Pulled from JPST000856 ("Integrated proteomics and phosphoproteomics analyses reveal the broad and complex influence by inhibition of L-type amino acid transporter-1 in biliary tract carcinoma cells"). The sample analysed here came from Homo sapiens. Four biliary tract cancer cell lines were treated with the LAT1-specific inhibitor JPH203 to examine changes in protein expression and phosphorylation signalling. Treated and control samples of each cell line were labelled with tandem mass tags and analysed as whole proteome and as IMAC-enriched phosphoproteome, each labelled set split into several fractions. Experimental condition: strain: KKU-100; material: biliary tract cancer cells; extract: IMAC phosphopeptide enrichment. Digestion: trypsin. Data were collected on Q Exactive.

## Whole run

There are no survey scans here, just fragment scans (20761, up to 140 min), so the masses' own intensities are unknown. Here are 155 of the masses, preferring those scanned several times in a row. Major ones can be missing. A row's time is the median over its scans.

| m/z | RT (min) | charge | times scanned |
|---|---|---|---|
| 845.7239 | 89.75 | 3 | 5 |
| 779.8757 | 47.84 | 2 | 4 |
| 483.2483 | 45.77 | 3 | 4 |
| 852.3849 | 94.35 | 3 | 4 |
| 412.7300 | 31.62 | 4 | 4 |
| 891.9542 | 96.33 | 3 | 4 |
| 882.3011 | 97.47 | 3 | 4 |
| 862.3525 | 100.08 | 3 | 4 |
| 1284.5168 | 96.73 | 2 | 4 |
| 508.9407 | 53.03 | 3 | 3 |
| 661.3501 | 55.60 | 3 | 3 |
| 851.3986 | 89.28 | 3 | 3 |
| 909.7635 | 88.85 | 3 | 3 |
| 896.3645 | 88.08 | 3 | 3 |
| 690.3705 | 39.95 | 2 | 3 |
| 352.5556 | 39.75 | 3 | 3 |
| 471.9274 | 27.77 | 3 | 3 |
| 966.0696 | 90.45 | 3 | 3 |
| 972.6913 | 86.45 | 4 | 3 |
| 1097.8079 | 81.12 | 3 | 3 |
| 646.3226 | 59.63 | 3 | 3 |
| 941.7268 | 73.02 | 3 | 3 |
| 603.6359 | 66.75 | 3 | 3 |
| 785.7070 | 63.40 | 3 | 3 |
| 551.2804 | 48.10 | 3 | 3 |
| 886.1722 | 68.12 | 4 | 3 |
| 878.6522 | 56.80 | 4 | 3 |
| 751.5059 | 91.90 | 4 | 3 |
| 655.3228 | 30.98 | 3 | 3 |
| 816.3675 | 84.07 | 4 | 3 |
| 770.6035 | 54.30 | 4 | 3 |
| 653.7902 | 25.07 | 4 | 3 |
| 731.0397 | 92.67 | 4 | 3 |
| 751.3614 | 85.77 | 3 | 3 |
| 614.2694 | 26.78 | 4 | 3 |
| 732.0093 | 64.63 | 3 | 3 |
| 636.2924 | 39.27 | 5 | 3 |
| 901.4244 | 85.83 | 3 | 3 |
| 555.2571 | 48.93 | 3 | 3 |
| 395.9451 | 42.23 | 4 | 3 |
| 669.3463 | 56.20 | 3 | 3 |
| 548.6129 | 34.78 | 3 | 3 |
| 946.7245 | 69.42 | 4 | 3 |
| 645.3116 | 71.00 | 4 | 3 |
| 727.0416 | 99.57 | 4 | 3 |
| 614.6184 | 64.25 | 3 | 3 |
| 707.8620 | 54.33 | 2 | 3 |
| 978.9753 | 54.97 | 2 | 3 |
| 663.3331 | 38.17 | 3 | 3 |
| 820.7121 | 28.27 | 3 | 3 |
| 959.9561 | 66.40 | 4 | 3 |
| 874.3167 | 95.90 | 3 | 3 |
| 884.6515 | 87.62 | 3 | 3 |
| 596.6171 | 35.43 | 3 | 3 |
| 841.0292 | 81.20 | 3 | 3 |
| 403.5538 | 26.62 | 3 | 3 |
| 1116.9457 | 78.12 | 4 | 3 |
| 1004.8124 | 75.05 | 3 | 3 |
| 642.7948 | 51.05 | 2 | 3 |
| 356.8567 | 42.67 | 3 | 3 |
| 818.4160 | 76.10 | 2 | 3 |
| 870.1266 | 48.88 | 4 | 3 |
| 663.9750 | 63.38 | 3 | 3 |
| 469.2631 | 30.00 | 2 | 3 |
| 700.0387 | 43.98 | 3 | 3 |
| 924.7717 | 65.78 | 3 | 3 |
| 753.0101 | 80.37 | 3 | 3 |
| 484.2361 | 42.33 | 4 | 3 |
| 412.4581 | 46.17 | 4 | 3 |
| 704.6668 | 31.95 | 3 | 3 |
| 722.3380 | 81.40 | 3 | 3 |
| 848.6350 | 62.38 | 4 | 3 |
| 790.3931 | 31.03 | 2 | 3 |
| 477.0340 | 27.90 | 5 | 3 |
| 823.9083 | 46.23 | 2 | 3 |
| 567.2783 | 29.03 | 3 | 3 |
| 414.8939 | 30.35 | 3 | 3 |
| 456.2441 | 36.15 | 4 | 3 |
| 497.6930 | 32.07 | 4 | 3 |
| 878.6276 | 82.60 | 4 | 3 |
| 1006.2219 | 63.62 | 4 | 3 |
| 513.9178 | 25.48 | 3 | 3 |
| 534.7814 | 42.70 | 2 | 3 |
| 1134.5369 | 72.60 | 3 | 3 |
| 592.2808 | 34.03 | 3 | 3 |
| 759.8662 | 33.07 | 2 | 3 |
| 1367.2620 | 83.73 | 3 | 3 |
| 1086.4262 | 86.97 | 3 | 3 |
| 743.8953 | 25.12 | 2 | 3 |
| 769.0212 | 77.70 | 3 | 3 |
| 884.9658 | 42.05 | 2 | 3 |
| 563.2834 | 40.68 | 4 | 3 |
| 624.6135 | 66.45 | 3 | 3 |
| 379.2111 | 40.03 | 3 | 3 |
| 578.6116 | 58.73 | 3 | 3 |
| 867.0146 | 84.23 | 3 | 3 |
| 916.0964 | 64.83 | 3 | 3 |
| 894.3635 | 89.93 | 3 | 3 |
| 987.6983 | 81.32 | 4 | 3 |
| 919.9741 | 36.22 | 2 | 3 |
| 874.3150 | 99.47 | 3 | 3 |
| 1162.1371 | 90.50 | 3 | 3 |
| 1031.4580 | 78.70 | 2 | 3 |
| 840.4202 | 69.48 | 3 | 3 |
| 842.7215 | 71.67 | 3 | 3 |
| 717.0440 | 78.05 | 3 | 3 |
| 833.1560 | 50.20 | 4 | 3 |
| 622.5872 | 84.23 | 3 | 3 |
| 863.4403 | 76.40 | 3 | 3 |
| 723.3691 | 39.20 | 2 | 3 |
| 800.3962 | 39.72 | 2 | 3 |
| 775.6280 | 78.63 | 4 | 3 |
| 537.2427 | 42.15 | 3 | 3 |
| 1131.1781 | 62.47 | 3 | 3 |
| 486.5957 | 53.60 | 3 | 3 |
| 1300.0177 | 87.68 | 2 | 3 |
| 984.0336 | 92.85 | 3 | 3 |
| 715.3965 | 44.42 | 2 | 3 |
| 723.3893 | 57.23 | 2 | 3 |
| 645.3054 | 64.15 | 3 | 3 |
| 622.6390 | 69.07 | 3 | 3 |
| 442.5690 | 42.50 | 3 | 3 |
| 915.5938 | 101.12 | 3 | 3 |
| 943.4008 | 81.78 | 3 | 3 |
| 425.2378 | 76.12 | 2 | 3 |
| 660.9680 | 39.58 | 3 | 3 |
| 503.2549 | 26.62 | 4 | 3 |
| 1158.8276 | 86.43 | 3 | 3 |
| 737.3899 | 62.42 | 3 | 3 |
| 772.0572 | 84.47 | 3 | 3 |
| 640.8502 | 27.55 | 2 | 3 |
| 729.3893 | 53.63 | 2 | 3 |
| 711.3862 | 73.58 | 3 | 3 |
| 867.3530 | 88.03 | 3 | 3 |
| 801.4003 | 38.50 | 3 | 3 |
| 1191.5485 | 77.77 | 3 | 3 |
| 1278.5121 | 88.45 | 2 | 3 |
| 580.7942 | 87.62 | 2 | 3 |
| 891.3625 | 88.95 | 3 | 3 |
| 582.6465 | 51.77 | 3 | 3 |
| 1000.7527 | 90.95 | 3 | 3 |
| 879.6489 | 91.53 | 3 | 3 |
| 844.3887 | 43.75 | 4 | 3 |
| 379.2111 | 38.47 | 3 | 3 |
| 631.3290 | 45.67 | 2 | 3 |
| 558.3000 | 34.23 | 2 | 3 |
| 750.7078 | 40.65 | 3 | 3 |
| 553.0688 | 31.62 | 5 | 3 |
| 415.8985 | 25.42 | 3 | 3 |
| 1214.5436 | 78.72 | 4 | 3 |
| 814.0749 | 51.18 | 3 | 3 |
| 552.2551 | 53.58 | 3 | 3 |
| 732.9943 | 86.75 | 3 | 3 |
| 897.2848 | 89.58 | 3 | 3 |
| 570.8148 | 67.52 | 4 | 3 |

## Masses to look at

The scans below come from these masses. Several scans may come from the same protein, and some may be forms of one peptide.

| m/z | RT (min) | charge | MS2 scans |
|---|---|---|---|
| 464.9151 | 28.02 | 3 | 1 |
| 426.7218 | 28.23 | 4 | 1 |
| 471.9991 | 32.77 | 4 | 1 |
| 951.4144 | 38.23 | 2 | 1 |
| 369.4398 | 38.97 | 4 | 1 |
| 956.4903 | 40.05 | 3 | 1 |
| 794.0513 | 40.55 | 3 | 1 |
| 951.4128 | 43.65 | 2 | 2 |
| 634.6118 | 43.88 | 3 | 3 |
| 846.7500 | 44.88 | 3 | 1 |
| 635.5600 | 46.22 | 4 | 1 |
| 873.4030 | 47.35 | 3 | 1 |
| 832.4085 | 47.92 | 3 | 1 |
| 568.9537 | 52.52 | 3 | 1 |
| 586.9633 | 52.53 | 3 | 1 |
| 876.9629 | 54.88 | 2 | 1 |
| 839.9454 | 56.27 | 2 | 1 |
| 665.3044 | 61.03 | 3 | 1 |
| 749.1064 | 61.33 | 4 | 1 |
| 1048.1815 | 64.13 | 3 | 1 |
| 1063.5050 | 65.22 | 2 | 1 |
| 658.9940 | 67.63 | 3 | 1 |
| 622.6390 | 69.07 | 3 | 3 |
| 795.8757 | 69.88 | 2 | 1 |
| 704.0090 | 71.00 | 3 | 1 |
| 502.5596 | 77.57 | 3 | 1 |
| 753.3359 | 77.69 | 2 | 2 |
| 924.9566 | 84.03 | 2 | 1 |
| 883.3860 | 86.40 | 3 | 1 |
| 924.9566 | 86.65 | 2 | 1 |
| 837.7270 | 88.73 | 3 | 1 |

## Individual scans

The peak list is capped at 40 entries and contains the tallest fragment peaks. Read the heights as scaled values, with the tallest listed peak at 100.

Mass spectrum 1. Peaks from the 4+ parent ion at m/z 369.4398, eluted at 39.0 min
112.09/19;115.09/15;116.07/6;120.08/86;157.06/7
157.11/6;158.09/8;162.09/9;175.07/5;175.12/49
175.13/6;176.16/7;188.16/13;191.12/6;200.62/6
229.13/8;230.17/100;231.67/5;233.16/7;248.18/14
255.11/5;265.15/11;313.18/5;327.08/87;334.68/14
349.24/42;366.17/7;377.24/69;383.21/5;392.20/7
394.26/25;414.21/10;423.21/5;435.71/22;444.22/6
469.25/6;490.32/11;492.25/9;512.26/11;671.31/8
Best candidate: [TMT6plex]-FISDRES[Phospho]RR
Reliability: moderate
Other contenders: [TMT6plex]-FIS[Phospho]DRESRR (very weak)
Peak annotations (top candidate): 112.09 (immonium R-NH3); 120.08 (immonium F); 157.11 (y(1)-H2O); 158.09 (y(1)-NH3); 175.12 (y(1)); 200.62 (y(3)-H3PO4++); 230.17 (tag ion); 265.15 (y(4)-H3PO4++); 349.24 (a(1)); 377.24 (b(1)); 444.22 (y(7)-H3PO4++); 490.32 (b(2))

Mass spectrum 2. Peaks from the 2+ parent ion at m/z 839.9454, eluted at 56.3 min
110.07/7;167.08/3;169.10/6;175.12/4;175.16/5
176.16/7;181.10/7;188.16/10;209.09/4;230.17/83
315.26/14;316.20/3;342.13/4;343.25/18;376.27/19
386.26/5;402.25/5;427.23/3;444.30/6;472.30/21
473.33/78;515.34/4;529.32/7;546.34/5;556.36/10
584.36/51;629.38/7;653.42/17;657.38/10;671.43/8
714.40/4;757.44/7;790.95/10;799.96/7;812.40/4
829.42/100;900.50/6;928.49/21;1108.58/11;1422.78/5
Best candidate: [TMT6plex]-LEGQGDVPT[Phospho]PK[TMT6plex]
Reliability: very strong
Other contenders: -
Peak annotations: 230.17 (tag ion); 315.26 (a(1)); 343.25 (b(1)); 376.27 (y(1)); 444.30 (a(2)); 472.30 (b(2)); 473.33 (y(2)); 529.32 (b(3)); 556.36 (y(3)-H3PO4); 629.38 (a(4)); 653.42 (y(4)-H3PO4); 657.38 (b(4)); 714.40 (b(5)); 790.95 (precursor-H3PO4++); 812.40 (b(6)-NH3); 829.42 (b(6)); 900.50 (a(7)); 928.49 (b(7)); 1108.58 (b(9)-H3PO4)

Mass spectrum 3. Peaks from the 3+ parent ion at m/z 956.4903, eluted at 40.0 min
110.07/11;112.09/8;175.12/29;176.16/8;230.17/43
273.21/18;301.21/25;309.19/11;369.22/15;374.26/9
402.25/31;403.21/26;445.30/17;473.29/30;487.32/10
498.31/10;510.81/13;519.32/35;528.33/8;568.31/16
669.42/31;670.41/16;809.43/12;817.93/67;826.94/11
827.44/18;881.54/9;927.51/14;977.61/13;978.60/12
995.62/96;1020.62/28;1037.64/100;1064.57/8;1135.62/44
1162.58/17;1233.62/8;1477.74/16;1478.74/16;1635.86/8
Best candidate: [TMT6plex]-GLQAT[Phospho]QLARSLGYTGARNYAGAYR
Reliability: very weak
Other contenders: -
Peak annotations: 112.09 (immonium R-NH3); 175.12 (y(1)); 230.17 (tag ion); 528.33 (b(3))

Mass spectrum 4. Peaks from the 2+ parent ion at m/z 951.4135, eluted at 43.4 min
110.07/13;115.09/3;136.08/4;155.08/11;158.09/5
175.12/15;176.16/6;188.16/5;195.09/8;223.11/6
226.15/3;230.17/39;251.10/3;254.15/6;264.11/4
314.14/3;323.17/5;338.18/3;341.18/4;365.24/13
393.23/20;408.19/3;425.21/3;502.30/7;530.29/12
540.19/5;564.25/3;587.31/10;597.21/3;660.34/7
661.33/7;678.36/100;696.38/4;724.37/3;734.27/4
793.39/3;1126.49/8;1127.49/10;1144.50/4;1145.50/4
Best candidate: [TMT6plex]-YHGHSMS[Phospho]DPGVSYR
Reliability: weak
Other contenders: [TMT6plex]-YHGHS[Phospho]MSDPGVSYR (weak)
Peak annotations (top candidate): 110.07 (immonium H); 136.08 (immonium Y); 155.08 (internal-PG); 158.09 (y(1)-NH3); 175.12 (y(1)); 195.09 (internal-HG); 223.11 (internal-SY-CO); 230.17 (tag ion); 251.10 (internal-SY); 254.15 (internal-PGV); 338.18 (y(2)); 341.18 (internal-PGVS); 365.24 (a(1)); 393.23 (b(1)); 408.19 (y(3)-NH3); 425.21 (y(3)); 502.30 (a(2)); 530.29 (b(2)); 587.31 (b(3)); 660.34 (y(6)-H2O); 661.33 (y(6)-NH3); 678.36 (y(6)); 696.38 (a(4)); 724.37 (b(4)); 1126.49 (b(8)-H3PO4); 1127.49 (b(8)-H3PO4 iso1)

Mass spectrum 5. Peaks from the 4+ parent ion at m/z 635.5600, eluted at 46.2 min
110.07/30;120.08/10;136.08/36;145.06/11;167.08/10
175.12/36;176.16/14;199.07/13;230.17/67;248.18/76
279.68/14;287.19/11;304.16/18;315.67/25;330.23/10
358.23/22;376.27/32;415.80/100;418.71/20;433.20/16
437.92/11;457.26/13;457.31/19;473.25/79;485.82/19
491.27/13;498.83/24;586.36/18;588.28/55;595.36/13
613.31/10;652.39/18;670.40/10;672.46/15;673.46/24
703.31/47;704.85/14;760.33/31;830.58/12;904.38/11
Best candidate: [TMT6plex]-GADN[Deamidated]DGS[Phospho]GSESGYTTPK[TMT6plex]K[TMT6plex]
Reliability: moderate
Other contenders: -
Peak annotations: 136.08 (immonium Y); 145.06 (internal-GS); 230.17 (tag ion); 287.19 (b(1)); 330.23 (a(2)); 358.23 (b(2)); 376.27 (y(1)); 415.80 (y(3)++); 457.31 (y(4)-H2O++); 473.25 (b(3)); 588.28 (b(4)); 670.40 (y(8)++); 703.31 (b(5)); 760.33 (b(6)); 830.58 (y(3))

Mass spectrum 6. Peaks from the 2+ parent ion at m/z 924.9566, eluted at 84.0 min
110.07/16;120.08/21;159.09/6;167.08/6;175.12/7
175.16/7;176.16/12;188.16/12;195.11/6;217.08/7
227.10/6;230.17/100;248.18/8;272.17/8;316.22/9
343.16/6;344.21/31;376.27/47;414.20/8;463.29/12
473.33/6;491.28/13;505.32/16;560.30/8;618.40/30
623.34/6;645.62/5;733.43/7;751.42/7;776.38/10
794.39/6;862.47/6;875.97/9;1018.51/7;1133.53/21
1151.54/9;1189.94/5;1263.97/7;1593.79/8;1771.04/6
Best candidate: [TMT6plex]-NFS[Phospho]SEIEDLEK[TMT6plex]
Reliability: moderate
Other contenders: [TMT6plex]-NFSS[Phospho]EIEDLEK[TMT6plex] (very weak)
Peak annotations (top candidate): 120.08 (immonium F); 217.08 (internal-SE); 230.17 (tag ion); 316.22 (a(1)); 344.21 (b(1)); 376.27 (y(1)); 463.29 (a(2)); 491.28 (b(2)); 505.32 (y(2)); 560.30 (b(3)-H3PO4); 618.40 (y(3)); 733.43 (y(4)); 776.38 (b(5)-H3PO4); 862.47 (y(5)); 875.97 (precursor-H3PO4++); 1018.51 (b(7)-H3PO4); 1133.53 (b(8)-H3PO4)

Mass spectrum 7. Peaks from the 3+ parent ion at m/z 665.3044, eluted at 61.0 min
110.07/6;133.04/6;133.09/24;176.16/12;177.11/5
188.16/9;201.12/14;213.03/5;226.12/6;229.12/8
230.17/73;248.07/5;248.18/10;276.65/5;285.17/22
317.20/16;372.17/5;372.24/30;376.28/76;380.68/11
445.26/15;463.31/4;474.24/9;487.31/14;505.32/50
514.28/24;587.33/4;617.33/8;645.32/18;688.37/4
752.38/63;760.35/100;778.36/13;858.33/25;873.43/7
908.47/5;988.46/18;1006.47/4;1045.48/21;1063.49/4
Best candidate: [TMT6plex]-SQS[Phospho]MDIDGVSC[Carbamidomethyl]EK[TMT6plex]
Reliability: very strong
Other contenders: -
Peak annotations: 133.04 (immonium C(cam)); 201.12 (internal-DI-CO); 229.12 (internal-DI); 230.17 (tag ion); 248.07 (internal-SC[Carbamidomethyl]); 317.20 (b(1)); 376.28 (y(1)); 445.26 (b(2)); 487.31 (y(2)-H2O); 505.32 (y(2)); 514.28 (b(3)-H3PO4); 645.32 (b(4)-H3PO4); 752.38 (y(4)); 760.35 (b(5)-H3PO4); 858.33 (b(5)); 873.43 (b(6)-H3PO4); 908.47 (y(6)); 988.46 (b(7)-H3PO4); 1006.47 (y(7)-NH3); 1045.48 (b(8)-H3PO4)

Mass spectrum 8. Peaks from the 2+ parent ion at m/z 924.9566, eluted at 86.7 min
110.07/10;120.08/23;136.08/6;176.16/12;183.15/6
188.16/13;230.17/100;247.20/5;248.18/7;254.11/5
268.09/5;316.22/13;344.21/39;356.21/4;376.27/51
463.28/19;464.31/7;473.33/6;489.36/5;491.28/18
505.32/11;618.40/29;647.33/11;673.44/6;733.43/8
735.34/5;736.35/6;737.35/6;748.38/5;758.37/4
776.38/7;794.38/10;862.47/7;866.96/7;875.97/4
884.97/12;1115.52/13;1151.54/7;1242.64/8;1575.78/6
Best candidate: [TMT6plex]-NFSS[Phospho]EIEDLEK[TMT6plex]
Reliability: weak
Other contenders: [TMT6plex]-NFS[Phospho]SEIEDLEK[TMT6plex] (weak)
Peak annotations (top candidate): 120.08 (immonium F); 230.17 (tag ion); 316.22 (a(1)); 344.21 (b(1)); 376.27 (y(1)); 463.28 (a(2)); 491.28 (b(2)); 505.32 (y(2)); 618.40 (y(3)); 647.33 (b(4)-H3PO4); 733.43 (y(4)); 776.38 (b(5)-H3PO4); 862.47 (y(5)); 875.97 (precursor-H3PO4++)

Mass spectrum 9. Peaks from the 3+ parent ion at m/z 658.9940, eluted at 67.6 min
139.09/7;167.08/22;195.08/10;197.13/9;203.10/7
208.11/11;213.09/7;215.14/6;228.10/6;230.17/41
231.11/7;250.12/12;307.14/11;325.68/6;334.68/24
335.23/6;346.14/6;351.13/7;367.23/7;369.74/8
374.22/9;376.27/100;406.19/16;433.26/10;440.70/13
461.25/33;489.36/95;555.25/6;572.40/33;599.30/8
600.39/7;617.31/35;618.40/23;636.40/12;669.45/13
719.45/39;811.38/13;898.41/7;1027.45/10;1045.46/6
Best candidate: [TMT6plex]-SGSSS[Phospho]PDSEITELK[TMT6plex]
Reliability: moderate
Other contenders: [TMT6plex]-SGSS[Phospho]SPDSEITELK[TMT6plex] (very weak)
Peak annotations (top candidate): 197.13 (internal-IT-H2O); 213.09 (internal-PD); 215.14 (internal-IT); 230.17 (tag ion); 374.22 (b(2)); 376.27 (y(1)); 433.26 (a(3)); 461.25 (b(3)); 489.36 (y(2)); 600.39 (y(3)-H2O); 617.31 (b(5)-H3PO4); 618.40 (y(3)); 719.45 (y(4)); 1045.46 (b(9)-H3PO4)

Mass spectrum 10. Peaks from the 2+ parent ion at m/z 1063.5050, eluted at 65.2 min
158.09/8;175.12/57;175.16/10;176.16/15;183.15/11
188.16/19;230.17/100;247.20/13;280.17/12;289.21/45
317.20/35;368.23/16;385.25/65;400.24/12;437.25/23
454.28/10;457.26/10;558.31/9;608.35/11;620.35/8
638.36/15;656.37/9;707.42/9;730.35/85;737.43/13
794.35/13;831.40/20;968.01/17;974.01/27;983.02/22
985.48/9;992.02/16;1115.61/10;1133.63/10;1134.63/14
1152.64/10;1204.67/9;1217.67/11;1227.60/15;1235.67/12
Best candidate: [TMT6plex]-SM[Oxidation]GTGDTPGLEVPSS[Phospho]PLR
Reliability: strong
Other contenders: -
Peak annotations: 158.09 (y(1)-NH3); 175.12 (y(1)); 230.17 (tag ion); 289.21 (a(1)); 317.20 (b(1)); 368.23 (y(3)-NH3); 385.25 (y(3)); 400.24 (b(2)-CH4SO); 454.28 (y(4)-H3PO4); 457.26 (b(3)-CH4SO); 558.31 (b(4)-CH4SO); 638.36 (y(6)-H3PO4); 730.35 (b(6)-CH4SO); 737.43 (y(7)-H3PO4); 794.35 (b(6)); 831.40 (b(7)-CH4SO); 985.48 (b(9)-CH4SO); 1133.63 (y(11)-H3PO4); 1227.60 (b(11)-CH4SO)

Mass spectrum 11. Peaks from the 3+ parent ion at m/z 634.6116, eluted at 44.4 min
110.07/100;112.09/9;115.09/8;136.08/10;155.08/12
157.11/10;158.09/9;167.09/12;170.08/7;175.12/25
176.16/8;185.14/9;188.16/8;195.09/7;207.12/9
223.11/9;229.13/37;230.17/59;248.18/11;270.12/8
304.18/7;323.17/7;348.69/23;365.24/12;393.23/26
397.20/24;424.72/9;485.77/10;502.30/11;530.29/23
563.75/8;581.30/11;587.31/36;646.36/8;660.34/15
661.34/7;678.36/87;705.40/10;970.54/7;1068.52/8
Best candidate: [TMT6plex]-YHGHS[Phospho]MSDPGVSYR
Reliability: weak
Other contenders: [TMT6plex]-YHGHSMS[Phospho]DPGVSYR (weak)
Peak annotations (top candidate): 110.07 (immonium H); 112.09 (immonium R-NH3); 136.08 (immonium Y); 155.08 (internal-PG); 157.11 (y(1)-H2O); 158.09 (y(1)-NH3); 167.09 (internal-HG-CO); 175.12 (y(1)); 195.09 (internal-HG); 230.17 (tag ion); 365.24 (a(1)); 393.23 (b(1)); 502.30 (a(2)); 530.29 (b(2)); 563.75 (b(8)-H3PO4++); 581.30 (y(5)); 587.31 (b(3)); 660.34 (y(6)-H2O); 678.36 (y(6))

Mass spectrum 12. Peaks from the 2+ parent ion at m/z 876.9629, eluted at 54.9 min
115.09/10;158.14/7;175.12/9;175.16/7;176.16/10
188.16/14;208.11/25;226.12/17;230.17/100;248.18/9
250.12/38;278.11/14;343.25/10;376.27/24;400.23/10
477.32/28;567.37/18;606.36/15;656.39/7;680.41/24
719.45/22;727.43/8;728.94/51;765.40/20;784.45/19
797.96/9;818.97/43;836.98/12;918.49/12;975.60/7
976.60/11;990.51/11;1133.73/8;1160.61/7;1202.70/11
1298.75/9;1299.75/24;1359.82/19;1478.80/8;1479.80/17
Best candidate: [Acetyl]-SS[Phospho]PPEGK[TMT6plex]LETK[TMT6plex]
Reliability: moderate
Other contenders: [Acetyl]-S[Phospho]SPPEGK[TMT6plex]LETK[TMT6plex] (very weak)
Peak annotations (top candidate): 230.17 (tag ion); 376.27 (y(1)); 477.32 (y(2)); 567.37 (y(6)++); 606.36 (y(3)); 680.41 (y(8)++); 719.45 (y(4)); 728.94 (y(9)++); 1133.73 (y(6)); 1359.82 (y(8))

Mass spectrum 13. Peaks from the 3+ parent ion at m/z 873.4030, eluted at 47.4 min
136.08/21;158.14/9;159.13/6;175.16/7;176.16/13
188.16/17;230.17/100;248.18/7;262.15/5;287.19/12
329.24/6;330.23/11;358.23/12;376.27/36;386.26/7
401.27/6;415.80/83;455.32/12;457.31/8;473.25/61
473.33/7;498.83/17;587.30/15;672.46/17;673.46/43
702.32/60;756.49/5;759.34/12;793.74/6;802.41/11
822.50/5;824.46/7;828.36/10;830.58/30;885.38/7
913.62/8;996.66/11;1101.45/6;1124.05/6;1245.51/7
Best candidate: [TMT6plex]-GADNDGS[Phospho]GSESGYTT[Phospho]PK[TMT6plex]K[TMT6plex]
Reliability: weak
Other contenders: [TMT6plex]-GADNDGSGS[Phospho]ESGYTT[Phospho]PK[TMT6plex]K[TMT6plex] (very weak); [TMT6plex]-GADNDGSGSESGYT[Phospho]T[Phospho]PK[TMT6plex]K[TMT6plex] (very weak); [TMT6plex]-GADNDGSGSES[Phospho]GYTT[Phospho]PK[TMT6plex]K[TMT6plex] (very weak)
Peak annotations (top candidate): 136.08 (immonium Y); 230.17 (tag ion); 287.19 (b(1)); 330.23 (a(2)); 358.23 (b(2)); 376.27 (y(1)); 415.80 (y(3)++); 455.32 (internal-PK[TMT6plex]); 457.31 (y(4)-H3PO4++); 473.25 (b(3)); 587.30 (b(4)); 702.32 (b(5)); 759.34 (b(6)); 828.36 (b(7)-H3PO4); 830.58 (y(3)); 885.38 (b(8)-H3PO4); 913.62 (y(4)-H3PO4); 1101.45 (b(10)-H3PO4); 1245.51 (b(12)-H3PO4)

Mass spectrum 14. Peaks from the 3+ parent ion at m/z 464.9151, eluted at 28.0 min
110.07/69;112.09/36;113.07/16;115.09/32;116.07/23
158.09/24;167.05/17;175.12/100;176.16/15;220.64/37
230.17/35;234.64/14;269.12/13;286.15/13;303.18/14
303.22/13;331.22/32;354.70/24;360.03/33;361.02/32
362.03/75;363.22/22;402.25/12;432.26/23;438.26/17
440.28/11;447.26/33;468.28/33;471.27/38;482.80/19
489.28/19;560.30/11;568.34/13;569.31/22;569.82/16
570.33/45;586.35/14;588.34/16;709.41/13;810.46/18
Best candidate: [TMT6plex]-THTRVS[Phospho]VQR
Reliability: strong
Other contenders: [TMT6plex]-THT[Phospho]RVSVQR (very weak)
Peak annotations (top candidate): 110.07 (immonium H); 112.09 (immonium R-NH3); 158.09 (y(1)-NH3); 175.12 (y(1)); 230.17 (tag ion); 234.64 (b(2)++); 286.15 (y(2)-NH3); 303.18 (y(2)); 303.22 (a(1)); 331.22 (b(1)); 354.70 (b(4)-NH3++); 363.22 (b(4)++); 402.25 (y(3)); 432.26 (precursor-H3PO4+++); 440.28 (a(2)); 447.26 (b(6)-H3PO4++); 468.28 (b(2)); 471.27 (y(4)-H3PO4); 570.33 (y(5)-H3PO4)

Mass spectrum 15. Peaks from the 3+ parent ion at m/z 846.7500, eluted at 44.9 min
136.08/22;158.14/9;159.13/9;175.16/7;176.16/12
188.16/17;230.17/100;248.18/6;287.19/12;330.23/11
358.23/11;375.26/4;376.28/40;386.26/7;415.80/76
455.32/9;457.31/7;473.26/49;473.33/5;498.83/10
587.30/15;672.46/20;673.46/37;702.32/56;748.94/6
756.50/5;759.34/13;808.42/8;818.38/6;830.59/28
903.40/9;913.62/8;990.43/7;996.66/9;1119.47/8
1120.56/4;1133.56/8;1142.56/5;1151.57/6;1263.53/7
Best candidate: [TMT6plex]-GADNDGSGSESGYTT[Phospho]PK[TMT6plex]K[TMT6plex]
Reliability: very strong
Other contenders: -
Peak annotations: 136.08 (immonium Y); 230.17 (tag ion); 287.19 (b(1)); 330.23 (a(2)); 358.23 (b(2)); 376.28 (y(1)); 415.80 (y(3)++); 455.32 (internal-PK[TMT6plex]); 457.31 (y(4)-H3PO4++); 473.26 (b(3)); 587.30 (b(4)); 702.32 (b(5)); 759.34 (b(6)); 830.59 (y(3)); 903.40 (b(8)); 913.62 (y(4)-H3PO4); 990.43 (b(9)); 1119.47 (b(10)); 1263.53 (b(12))

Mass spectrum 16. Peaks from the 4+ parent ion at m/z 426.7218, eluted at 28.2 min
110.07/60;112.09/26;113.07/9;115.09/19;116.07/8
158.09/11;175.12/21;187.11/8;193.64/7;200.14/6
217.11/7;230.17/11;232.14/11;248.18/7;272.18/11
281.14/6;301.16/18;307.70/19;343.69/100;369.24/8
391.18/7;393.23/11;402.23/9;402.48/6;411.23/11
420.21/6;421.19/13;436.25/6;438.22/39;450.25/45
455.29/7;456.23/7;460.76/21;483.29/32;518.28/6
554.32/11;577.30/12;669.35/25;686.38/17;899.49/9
Best candidate: [TMT6plex]-RGGADVNIRHS[Phospho]GR
Reliability: very strong
Other contenders: -
Peak annotations: 110.07 (immonium H); 112.09 (immonium R-NH3); 158.09 (y(1)-NH3); 175.12 (y(1)); 193.64 (b(1)++); 230.17 (tag ion); 232.14 (y(2)); 301.16 (y(3)-H3PO4); 343.69 (b(5)++); 393.23 (b(6)++); 402.23 (precursor-H3PO4++++); 402.48 (precursor-H3PO4++++ iso1); 411.23 (y(7)-H3PO4++); 438.22 (y(4)-H3PO4); 450.25 (b(7)++); 460.76 (y(8)-H3PO4++); 483.29 (b(3)-NH3); 518.28 (y(9)-H3PO4++); 554.32 (b(4)-NH3); 669.35 (b(5)-NH3); 686.38 (b(5)); 899.49 (b(7))

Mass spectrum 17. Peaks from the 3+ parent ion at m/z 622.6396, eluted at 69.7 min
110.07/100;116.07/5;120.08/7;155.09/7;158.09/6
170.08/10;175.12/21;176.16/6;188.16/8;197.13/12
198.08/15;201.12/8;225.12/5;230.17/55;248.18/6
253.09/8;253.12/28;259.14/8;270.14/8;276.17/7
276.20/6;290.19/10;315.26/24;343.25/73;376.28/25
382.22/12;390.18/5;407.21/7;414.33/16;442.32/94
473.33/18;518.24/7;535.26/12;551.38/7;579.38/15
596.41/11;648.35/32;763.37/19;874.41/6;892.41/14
Best candidate: [TMT6plex]-LVHDS[Phospho]LEDLQMTR
Reliability: very strong
Other contenders: -
Peak annotations: 110.07 (immonium H); 158.09 (y(1)-NH3); 175.12 (y(1)); 230.17 (tag ion); 253.09 (internal-HD); 259.14 (y(2)-NH3); 276.17 (y(2)); 290.19 (b(3)++); 315.26 (a(1)); 343.25 (b(1)); 382.22 (b(5)-H3PO4++); 390.18 (y(3)-NH3); 407.21 (y(3)); 414.33 (a(2)); 442.32 (b(2)); 518.24 (y(4)-NH3); 535.26 (y(4)); 551.38 (a(3)); 579.38 (b(3)); 648.35 (y(5)); 763.37 (y(6)); 874.41 (y(7)-H2O); 892.41 (y(7))

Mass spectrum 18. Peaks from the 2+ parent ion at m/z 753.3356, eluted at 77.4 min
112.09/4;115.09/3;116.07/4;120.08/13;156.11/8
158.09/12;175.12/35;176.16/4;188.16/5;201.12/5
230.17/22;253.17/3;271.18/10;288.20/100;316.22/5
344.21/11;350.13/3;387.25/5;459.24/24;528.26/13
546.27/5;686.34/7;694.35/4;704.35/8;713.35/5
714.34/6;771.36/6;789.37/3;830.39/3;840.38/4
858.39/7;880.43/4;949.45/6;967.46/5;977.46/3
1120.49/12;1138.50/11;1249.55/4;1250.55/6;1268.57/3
Best candidate: [TMT6plex]-NDS[Phospho]WGSFDLR
Reliability: very strong
Other contenders: -
Peak annotations: 112.09 (immonium R-NH3); 120.08 (immonium F); 158.09 (y(1)-NH3); 175.12 (y(1)); 230.17 (tag ion); 271.18 (y(2)-NH3); 288.20 (y(2)); 316.22 (a(1)); 344.21 (b(1)); 350.13 (internal-SFD); 459.24 (b(2)); 528.26 (b(3)-H3PO4); 694.35 (y(6)); 704.35 (precursor-H3PO4++); 714.34 (b(4)-H3PO4); 771.36 (b(5)-H3PO4); 858.39 (b(6)-H3PO4); 880.43 (y(7)); 949.45 (y(8)-H3PO4); 1120.49 (b(8)-H3PO4)

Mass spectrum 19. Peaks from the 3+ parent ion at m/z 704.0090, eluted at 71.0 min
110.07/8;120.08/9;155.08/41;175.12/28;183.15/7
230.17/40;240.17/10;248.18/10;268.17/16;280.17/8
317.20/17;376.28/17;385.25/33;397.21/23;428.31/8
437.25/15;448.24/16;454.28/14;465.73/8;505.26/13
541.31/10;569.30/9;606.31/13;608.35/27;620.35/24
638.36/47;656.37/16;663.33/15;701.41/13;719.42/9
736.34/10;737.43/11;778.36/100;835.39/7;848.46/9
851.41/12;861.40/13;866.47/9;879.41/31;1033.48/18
Against scan 10, this peptide measures about 15.99 Da lighter. The peaks in common include that scan's b(1), y(1) and y(3). Moved by the same mass: scan 10's b(6) to 778.36.
Best candidate: [TMT6plex]-SMGTGDTPGLEVPSS[Phospho]PLR
Reliability: strong
Other contenders: -
Peak annotations: 155.08 (internal-PG); 175.12 (y(1)); 230.17 (tag ion); 268.17 (internal-PGL); 317.20 (b(1)); 385.25 (y(3)); 397.21 (internal-PGLE); 448.24 (b(2)); 454.28 (y(4)-H3PO4); 505.26 (b(3)); 541.31 (y(5)-H3PO4); 606.31 (b(4)); 638.36 (y(6)-H3PO4); 663.33 (b(5)); 736.34 (y(6)); 737.43 (y(7)-H3PO4); 778.36 (b(6)); 851.41 (a(7)); 861.40 (b(7)-H2O); 866.47 (y(8)-H3PO4); 879.41 (b(7)); 1033.48 (b(9))

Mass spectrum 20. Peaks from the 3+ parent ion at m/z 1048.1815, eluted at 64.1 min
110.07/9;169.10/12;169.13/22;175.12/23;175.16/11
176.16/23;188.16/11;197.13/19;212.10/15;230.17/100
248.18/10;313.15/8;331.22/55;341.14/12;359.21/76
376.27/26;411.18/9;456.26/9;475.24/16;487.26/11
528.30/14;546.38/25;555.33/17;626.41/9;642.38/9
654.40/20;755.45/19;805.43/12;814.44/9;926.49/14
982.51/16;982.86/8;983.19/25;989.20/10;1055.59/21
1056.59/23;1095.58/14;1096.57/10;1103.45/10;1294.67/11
Best candidate: [TMT6plex]-EPVVTPQDLEGPGRAES[Phospho]K[TMT6plex]ESVGS[Phospho]R
Reliability: weak
Other contenders: [TMT6plex]-EPVVTPQDLEGPGRAES[Phospho]K[TMT6plex]ES[Phospho]VGSR (weak)
Peak annotations (top candidate): 175.12 (y(1)); 212.10 (internal-GPG); 230.17 (tag ion); 331.22 (a(1)); 341.14 (internal-PQD); 359.21 (b(1)); 456.26 (b(2)); 487.26 (y(5)-H3PO4); 555.33 (b(3)); 626.41 (a(4)); 654.40 (b(4)); 755.45 (b(5)); 1095.58 (b(8))

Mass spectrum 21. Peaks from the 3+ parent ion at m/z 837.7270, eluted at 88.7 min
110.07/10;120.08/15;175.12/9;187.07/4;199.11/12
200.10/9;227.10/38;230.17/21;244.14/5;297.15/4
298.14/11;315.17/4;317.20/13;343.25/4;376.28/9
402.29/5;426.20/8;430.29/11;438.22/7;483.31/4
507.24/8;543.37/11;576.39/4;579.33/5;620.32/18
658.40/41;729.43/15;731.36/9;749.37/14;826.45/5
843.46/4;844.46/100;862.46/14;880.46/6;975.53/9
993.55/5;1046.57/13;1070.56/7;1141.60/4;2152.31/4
Best candidate: [TMT6plex]-SILDADPEAQALLEIS[Phospho]GHS[Phospho]R
Reliability: very strong
Other contenders: -
Peak annotations: 110.07 (immonium H); 175.12 (y(1)); 187.07 (internal-DA); 199.11 (internal-PE-CO); 200.10 (internal-AQ); 227.10 (internal-PE); 230.17 (tag ion); 244.14 (y(2)-H3PO4); 298.14 (internal-PEA); 317.20 (b(1)); 402.29 (a(2)); 426.20 (internal-PEAQ); 430.29 (b(2)); 438.22 (y(4)-H3PO4); 543.37 (b(3)); 658.40 (b(4)); 729.43 (b(5)); 826.45 (b(6)-H2O); 844.46 (b(6)); 1070.56 (b(8)); 1141.60 (b(9))

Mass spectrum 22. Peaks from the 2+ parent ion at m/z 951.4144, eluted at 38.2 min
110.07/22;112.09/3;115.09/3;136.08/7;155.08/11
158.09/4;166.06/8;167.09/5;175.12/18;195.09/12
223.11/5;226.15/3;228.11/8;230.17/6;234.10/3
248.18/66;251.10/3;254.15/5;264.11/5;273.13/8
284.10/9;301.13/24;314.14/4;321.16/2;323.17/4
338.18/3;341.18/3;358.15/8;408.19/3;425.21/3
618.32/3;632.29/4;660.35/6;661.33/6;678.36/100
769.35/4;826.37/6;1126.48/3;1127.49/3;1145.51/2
Best candidate: [TMT6plex]-YHGHS[Phospho]MSDPGVSYR
Reliability: weak
Other contenders: [TMT6plex]-YHGHSMS[Phospho]DPGVSYR (weak)
Peak annotations (top candidate): 110.07 (immonium H); 112.09 (immonium R-NH3); 136.08 (immonium Y); 155.08 (internal-PG); 158.09 (y(1)-NH3); 167.09 (internal-HG-CO); 175.12 (y(1)); 195.09 (internal-HG); 223.11 (internal-SY-CO); 230.17 (tag ion); 251.10 (internal-SY); 254.15 (internal-PGV); 321.16 (y(2)-NH3); 338.18 (y(2)); 341.18 (internal-PGVS); 408.19 (y(3)-NH3); 425.21 (y(3)); 660.35 (y(6)-H2O); 661.33 (y(6)-NH3); 678.36 (y(6)); 1126.48 (b(8)-H3PO4); 1127.49 (b(8)-H3PO4 iso1)

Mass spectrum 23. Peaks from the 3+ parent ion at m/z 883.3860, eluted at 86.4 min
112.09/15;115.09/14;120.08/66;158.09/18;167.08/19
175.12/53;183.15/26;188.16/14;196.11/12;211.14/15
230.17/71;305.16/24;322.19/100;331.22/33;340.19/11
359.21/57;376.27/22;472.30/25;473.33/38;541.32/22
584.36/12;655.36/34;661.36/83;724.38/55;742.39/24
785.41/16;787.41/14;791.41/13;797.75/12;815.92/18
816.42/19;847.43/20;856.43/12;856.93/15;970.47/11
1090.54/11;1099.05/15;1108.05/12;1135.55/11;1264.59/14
Best candidate: no reliable match

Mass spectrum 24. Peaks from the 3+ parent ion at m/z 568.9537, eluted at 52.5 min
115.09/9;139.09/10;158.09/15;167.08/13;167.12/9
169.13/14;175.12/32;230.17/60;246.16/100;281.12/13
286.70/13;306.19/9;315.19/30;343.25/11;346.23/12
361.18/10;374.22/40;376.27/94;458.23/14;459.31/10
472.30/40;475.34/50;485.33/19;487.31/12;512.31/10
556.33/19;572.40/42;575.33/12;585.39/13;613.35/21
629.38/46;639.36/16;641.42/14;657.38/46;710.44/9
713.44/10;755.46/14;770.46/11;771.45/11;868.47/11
Best candidate: [TMT6plex]-GSIS[Phospho]TPNS[Phospho]PVK[TMT6plex]
Reliability: weak
Other contenders: [TMT6plex]-GSIST[Phospho]PNS[Phospho]PVK[TMT6plex] (very weak)
Peak annotations (top candidate): 230.17 (tag ion); 286.70 (y(3)++); 346.23 (a(2)); 374.22 (b(2)); 376.27 (y(1)); 459.31 (a(3)); 475.34 (y(2)); 487.31 (b(3)); 556.33 (b(4)-H3PO4); 572.40 (y(3)); 641.42 (y(4)-H3PO4); 657.38 (b(5)-H3PO4); 755.46 (y(5)-H3PO4); 868.47 (b(7)-H3PO4)

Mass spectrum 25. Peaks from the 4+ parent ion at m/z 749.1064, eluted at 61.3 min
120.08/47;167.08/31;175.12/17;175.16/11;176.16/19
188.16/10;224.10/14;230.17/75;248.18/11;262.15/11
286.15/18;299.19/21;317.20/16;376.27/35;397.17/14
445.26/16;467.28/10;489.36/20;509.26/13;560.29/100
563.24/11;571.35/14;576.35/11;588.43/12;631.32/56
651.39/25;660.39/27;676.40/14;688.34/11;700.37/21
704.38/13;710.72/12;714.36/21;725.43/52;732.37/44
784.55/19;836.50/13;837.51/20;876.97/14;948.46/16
Best candidate: [TMT6plex]-SQDATFS[Phospho]PGSEQAEK[TMT6plex]S[Phospho]PGPIVSR
Reliability: strong
Other contenders: -
Peak annotations: 120.08 (immonium F); 175.12 (y(1)); 230.17 (tag ion); 262.15 (y(2)); 317.20 (b(1)); 445.26 (b(2)); 560.29 (b(3)); 571.35 (y(5)); 576.35 (y(9)-H3PO4++); 631.32 (b(4)); 676.40 (y(11)-H3PO4++); 704.38 (a(5)); 714.36 (b(5)-H2O); 725.43 (y(7)); 732.37 (b(5)); 876.97 (y(15)-H3PO4++); 948.46 (b(7)-H3PO4)

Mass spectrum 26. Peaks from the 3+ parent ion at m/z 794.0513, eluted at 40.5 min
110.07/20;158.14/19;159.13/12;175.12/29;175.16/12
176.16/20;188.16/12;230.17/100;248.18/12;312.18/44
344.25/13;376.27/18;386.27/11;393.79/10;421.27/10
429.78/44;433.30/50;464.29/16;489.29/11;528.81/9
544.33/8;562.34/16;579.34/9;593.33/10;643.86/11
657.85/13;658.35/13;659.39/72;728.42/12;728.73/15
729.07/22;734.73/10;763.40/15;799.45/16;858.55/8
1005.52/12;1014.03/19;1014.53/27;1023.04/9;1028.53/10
Best candidate: [TMT6plex]-RK[TMT6plex]DS[Phospho]EEEAAS[Phospho]PEGK[TMT6plex]
Reliability: very strong
Other contenders: -
Peak annotations: 230.17 (tag ion); 376.27 (y(1)); 386.27 (b(1)); 421.27 (b(3)-NH3++); 429.78 (b(3)++); 433.30 (y(2)); 464.29 (b(4)-H3PO4++); 528.81 (b(5)-H3PO4++); 544.33 (y(3)-H2O); 562.34 (y(3)); 593.33 (b(6)-H3PO4++); 657.85 (b(7)-H3PO4++); 658.35 (b(7)-H3PO4++ iso1); 659.39 (y(4)); 728.42 (y(5)-H3PO4); 799.45 (y(6)-H3PO4); 858.55 (b(3))

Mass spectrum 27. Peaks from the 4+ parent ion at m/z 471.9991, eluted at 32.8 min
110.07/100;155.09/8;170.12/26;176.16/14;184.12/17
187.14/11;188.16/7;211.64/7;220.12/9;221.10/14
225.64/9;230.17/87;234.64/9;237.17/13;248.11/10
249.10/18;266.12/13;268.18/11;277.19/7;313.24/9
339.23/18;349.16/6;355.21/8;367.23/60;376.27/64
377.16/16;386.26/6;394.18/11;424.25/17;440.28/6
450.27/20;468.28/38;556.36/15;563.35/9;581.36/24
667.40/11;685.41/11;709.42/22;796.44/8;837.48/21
Best candidate: [TMT6plex]-HTLQQHQET[Phospho]PK[TMT6plex]
Reliability: very strong
Other contenders: -
Peak annotations: 110.07 (immonium H); 184.12 (b(1)++); 225.64 (b(2)-H2O++); 230.17 (tag ion); 234.64 (b(2)++); 237.17 (y(2)++); 266.12 (internal-QH); 339.23 (a(1)); 355.21 (b(4)++); 367.23 (b(1)); 376.27 (y(1)); 394.18 (internal-QQH); 440.28 (a(2)); 450.27 (b(2)-H2O); 468.28 (b(2)); 556.36 (y(3)-H3PO4); 563.35 (b(3)-H2O); 581.36 (b(3)); 685.41 (y(4)-H3PO4); 709.42 (b(4)); 837.48 (b(5))

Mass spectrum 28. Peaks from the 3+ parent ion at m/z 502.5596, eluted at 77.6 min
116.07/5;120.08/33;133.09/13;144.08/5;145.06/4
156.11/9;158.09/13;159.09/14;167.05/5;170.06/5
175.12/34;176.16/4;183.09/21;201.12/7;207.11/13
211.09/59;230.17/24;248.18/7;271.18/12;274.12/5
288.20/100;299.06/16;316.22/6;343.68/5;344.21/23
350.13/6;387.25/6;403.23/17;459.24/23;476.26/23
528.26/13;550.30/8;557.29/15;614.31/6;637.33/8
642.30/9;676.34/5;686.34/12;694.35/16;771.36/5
Same neutral mass as scan 18, in a different charge state and at about the same time. Recurring here: that scan's b(1), b(2), y(1), y(2) and y(6).
Best candidate: [TMT6plex]-NDS[Phospho]WGSFDLR
Reliability: very strong
Other contenders: -
Peak annotations: 120.08 (immonium F); 145.06 (internal-GS); 158.09 (y(1)-NH3); 159.09 (immonium W); 175.12 (y(1)); 230.17 (tag ion); 271.18 (y(2)-NH3); 288.20 (y(2)); 316.22 (a(1)); 344.21 (b(1)); 350.13 (internal-SFD); 403.23 (y(3)); 459.24 (b(2)); 528.26 (b(3)-H3PO4); 550.30 (y(4)); 637.33 (y(5)); 676.34 (y(6)-H2O); 694.35 (y(6)); 771.36 (b(5)-H3PO4)

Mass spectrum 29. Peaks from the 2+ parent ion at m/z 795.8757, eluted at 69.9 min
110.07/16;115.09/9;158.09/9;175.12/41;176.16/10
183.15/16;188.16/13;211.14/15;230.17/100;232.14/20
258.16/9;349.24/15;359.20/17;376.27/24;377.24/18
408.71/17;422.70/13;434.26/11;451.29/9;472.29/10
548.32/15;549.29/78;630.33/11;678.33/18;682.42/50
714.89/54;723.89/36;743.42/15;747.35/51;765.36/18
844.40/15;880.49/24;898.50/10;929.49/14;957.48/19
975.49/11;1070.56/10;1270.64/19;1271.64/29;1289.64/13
Best candidate: [TMT6plex]-FGDES[Phospho]PLLTM[Oxidation]R
Reliability: moderate
Other contenders: [TMT6plex]-FGDESPLLT[Phospho]M[Oxidation]R (very weak)
Peak annotations (top candidate): 158.09 (y(1)-NH3); 175.12 (y(1)); 230.17 (tag ion); 258.16 (y(2)-CH4SO); 349.24 (a(1)); 359.20 (y(3)-CH4SO); 377.24 (b(1)); 434.26 (b(2)); 472.29 (y(4)-CH4SO); 549.29 (b(3)); 678.33 (b(4)); 682.42 (y(6)-CH4SO); 747.35 (b(5)-H3PO4); 844.40 (b(6)-H3PO4); 957.48 (b(7)-H3PO4)

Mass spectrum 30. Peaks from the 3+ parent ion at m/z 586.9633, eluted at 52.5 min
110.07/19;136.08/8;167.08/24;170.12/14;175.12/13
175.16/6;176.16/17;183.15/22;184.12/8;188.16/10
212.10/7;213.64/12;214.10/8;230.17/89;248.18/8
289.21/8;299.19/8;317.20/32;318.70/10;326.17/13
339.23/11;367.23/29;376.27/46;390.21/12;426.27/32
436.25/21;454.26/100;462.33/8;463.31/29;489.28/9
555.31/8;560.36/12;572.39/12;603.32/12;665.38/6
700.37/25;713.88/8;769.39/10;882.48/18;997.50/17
Best candidate: [TMT6plex]-SHPLDLS[Phospho]PNVQSR
Reliability: very strong
Other contenders: -
Peak annotations: 110.07 (immonium H); 175.12 (y(1)); 212.10 (internal-PN); 230.17 (tag ion); 289.21 (a(1)); 317.20 (b(1)); 326.17 (internal-PLD); 390.21 (y(3)); 426.27 (a(2)); 436.25 (b(2)-H2O); 454.26 (b(2)); 489.28 (y(4)); 603.32 (y(5)); 700.37 (y(6)); 769.39 (y(7)-H3PO4); 882.48 (y(8)-H3PO4); 997.50 (y(9)-H3PO4)

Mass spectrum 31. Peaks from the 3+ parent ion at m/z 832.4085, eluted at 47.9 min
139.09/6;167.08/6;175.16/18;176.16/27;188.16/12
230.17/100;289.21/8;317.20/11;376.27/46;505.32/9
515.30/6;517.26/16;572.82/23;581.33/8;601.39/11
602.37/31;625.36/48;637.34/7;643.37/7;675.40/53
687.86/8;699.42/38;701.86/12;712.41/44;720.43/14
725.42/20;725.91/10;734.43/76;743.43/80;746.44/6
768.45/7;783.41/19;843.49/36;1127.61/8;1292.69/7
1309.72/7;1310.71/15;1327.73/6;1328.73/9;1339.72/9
Best candidate: [TMT6plex]-SGLSS[Phospho]RVQFRNQGS[Phospho]EPK[TMT6plex]
Reliability: very weak
Other contenders: [TMT6plex]-SGLS[Phospho]SRVQFRNQGS[Phospho]EPK[TMT6plex] (very weak); [TMT6plex]-SGLS[Phospho]S[Phospho]RVQFRNQGSEPK[TMT6plex] (very weak)
Peak annotations (top candidate): 230.17 (tag ion); 289.21 (a(1)); 317.20 (b(1)); 376.27 (y(1)); 602.37 (y(3)); 637.34 (y(9)-H3PO4++); 643.37 (b(5)-H3PO4)

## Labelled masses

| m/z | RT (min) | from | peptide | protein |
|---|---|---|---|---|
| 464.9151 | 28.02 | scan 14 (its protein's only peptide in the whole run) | [TMT6plex]-THTRVS[Phospho]VQR (site uncertain) | RPS2 (rests on one peptide) |
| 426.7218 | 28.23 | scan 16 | [TMT6plex]-RGGADVNIRHS[Phospho]GR | SNRNP70 |
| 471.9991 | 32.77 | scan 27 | [TMT6plex]-HTLQQHQET[Phospho]PK[TMT6plex] | NUFIP2 |
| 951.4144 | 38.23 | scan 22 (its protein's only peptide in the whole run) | [TMT6plex]-YHGHS[Phospho]MSDPGVSYR (site uncertain) | PDHA1 (or a close relative) (rests on one peptide) |
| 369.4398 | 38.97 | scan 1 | [TMT6plex]-FISDRES[Phospho]RR (site uncertain) | SLC38A1 |
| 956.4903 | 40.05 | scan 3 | [TMT6plex]-GLQAT[Phospho]QLARSLGYTGARNYAGAYR (only a guess) | - |
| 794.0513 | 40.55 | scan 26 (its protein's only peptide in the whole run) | [TMT6plex]-RK[TMT6plex]DS[Phospho]EEEAAS[Phospho]PEGK[TMT6plex] | FANCE (rests on one peptide) |
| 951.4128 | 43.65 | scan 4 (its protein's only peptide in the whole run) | [TMT6plex]-YHGHSMS[Phospho]DPGVSYR (site uncertain) | PDHA1 (or a close relative) (rests on one peptide) |
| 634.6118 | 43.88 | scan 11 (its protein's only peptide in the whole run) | [TMT6plex]-YHGHS[Phospho]MSDPGVSYR (site uncertain) | PDHA1 (or a close relative) (rests on one peptide) |
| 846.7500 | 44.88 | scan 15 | [TMT6plex]-GADNDGSGSESGYTT[Phospho]PK[TMT6plex]K[TMT6plex] | NUFIP2 |
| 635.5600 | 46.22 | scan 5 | [TMT6plex]-GADN[Deamidated]DGS[Phospho]GSESGYTTPK[TMT6plex]K[TMT6plex] (uncertain) | NUFIP2, if the peptide is right |
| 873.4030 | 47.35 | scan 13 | [TMT6plex]-GADNDGS[Phospho]GSESGYTT[Phospho]PK[TMT6plex]K[TMT6plex] (site uncertain) | NUFIP2 |
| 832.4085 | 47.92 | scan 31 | [TMT6plex]-SGLSS[Phospho]RVQFRNQGS[Phospho]EPK[TMT6plex] (only a guess) | ITGA6 (or a close relative), if the peptide is right |
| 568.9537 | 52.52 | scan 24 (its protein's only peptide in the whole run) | [TMT6plex]-GSIS[Phospho]TPNS[Phospho]PVK[TMT6plex] (site uncertain) | TTC28 (rests on one peptide) |
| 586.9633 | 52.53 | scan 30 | [TMT6plex]-SHPLDLS[Phospho]PNVQSR | ASAP1 |
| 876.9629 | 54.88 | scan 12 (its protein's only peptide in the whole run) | [Acetyl]-SS[Phospho]PPEGK[TMT6plex]LETK[TMT6plex] (site uncertain) | DAP (rests on one peptide) |
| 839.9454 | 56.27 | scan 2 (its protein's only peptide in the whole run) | [TMT6plex]-LEGQGDVPT[Phospho]PK[TMT6plex] | SUGT1 (rests on one peptide) |
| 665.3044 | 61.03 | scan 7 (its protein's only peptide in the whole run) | [TMT6plex]-SQS[Phospho]MDIDGVSC[Carbamidomethyl]EK[TMT6plex] | UBE4B (rests on one peptide) |
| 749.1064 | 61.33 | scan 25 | [TMT6plex]-SQDATFS[Phospho]PGSEQAEK[TMT6plex]S[Phospho]PGPIVSR | ZC3HC1 |
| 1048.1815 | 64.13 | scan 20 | [TMT6plex]-EPVVTPQDLEGPGRAES[Phospho]K[TMT6plex]ESVGS[Phospho]R (site uncertain) | MAP1S |
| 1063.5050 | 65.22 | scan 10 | [TMT6plex]-SM[Oxidation]GTGDTPGLEVPSS[Phospho]PLR | ZC3HC1 |
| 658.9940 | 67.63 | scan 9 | [TMT6plex]-SGSSS[Phospho]PDSEITELK[TMT6plex] (site uncertain) | CTPS1 |
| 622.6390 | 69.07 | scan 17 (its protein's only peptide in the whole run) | [TMT6plex]-LVHDS[Phospho]LEDLQMTR | ATP13A3 (rests on one peptide) |
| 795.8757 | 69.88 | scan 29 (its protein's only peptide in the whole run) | [TMT6plex]-FGDES[Phospho]PLLTM[Oxidation]R (site uncertain) | BTBD7 (rests on one peptide) |
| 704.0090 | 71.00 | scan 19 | [TMT6plex]-SMGTGDTPGLEVPSS[Phospho]PLR | ZC3HC1 |
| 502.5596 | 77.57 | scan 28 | [TMT6plex]-NDS[Phospho]WGSFDLR | NUFIP2 |
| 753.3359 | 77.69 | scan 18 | [TMT6plex]-NDS[Phospho]WGSFDLR | NUFIP2 |
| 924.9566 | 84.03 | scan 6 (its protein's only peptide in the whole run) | [TMT6plex]-NFS[Phospho]SEIEDLEK[TMT6plex] (site uncertain) | MIER3 (rests on one peptide) |
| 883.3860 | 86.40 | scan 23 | unknown | - |
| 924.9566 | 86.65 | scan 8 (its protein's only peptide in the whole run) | [TMT6plex]-NFSS[Phospho]EIEDLEK[TMT6plex] (site uncertain) | MIER3 (rests on one peptide) |
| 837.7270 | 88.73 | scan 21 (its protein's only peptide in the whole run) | [TMT6plex]-SILDADPEAQALLEIS[Phospho]GHS[Phospho]R | MEAK7 (rests on one peptide) |

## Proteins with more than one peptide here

- Scans 10, 19 and 25: 2 peptides of Zinc finger C3HC-type protein 1 (ZC3HC1, Q86WB0). These scans cover residues 329-351 and 381-398 of its 502 residues.
- Scans 13, 15, 18, 27 and 28: 3 peptides of FMR1-interacting protein NUFIP2 (NUFIP2, Q7Z417). These scans cover residues 79-89, 206-223 and 650-659 of its 695 residues. Scan 5 may belong here too.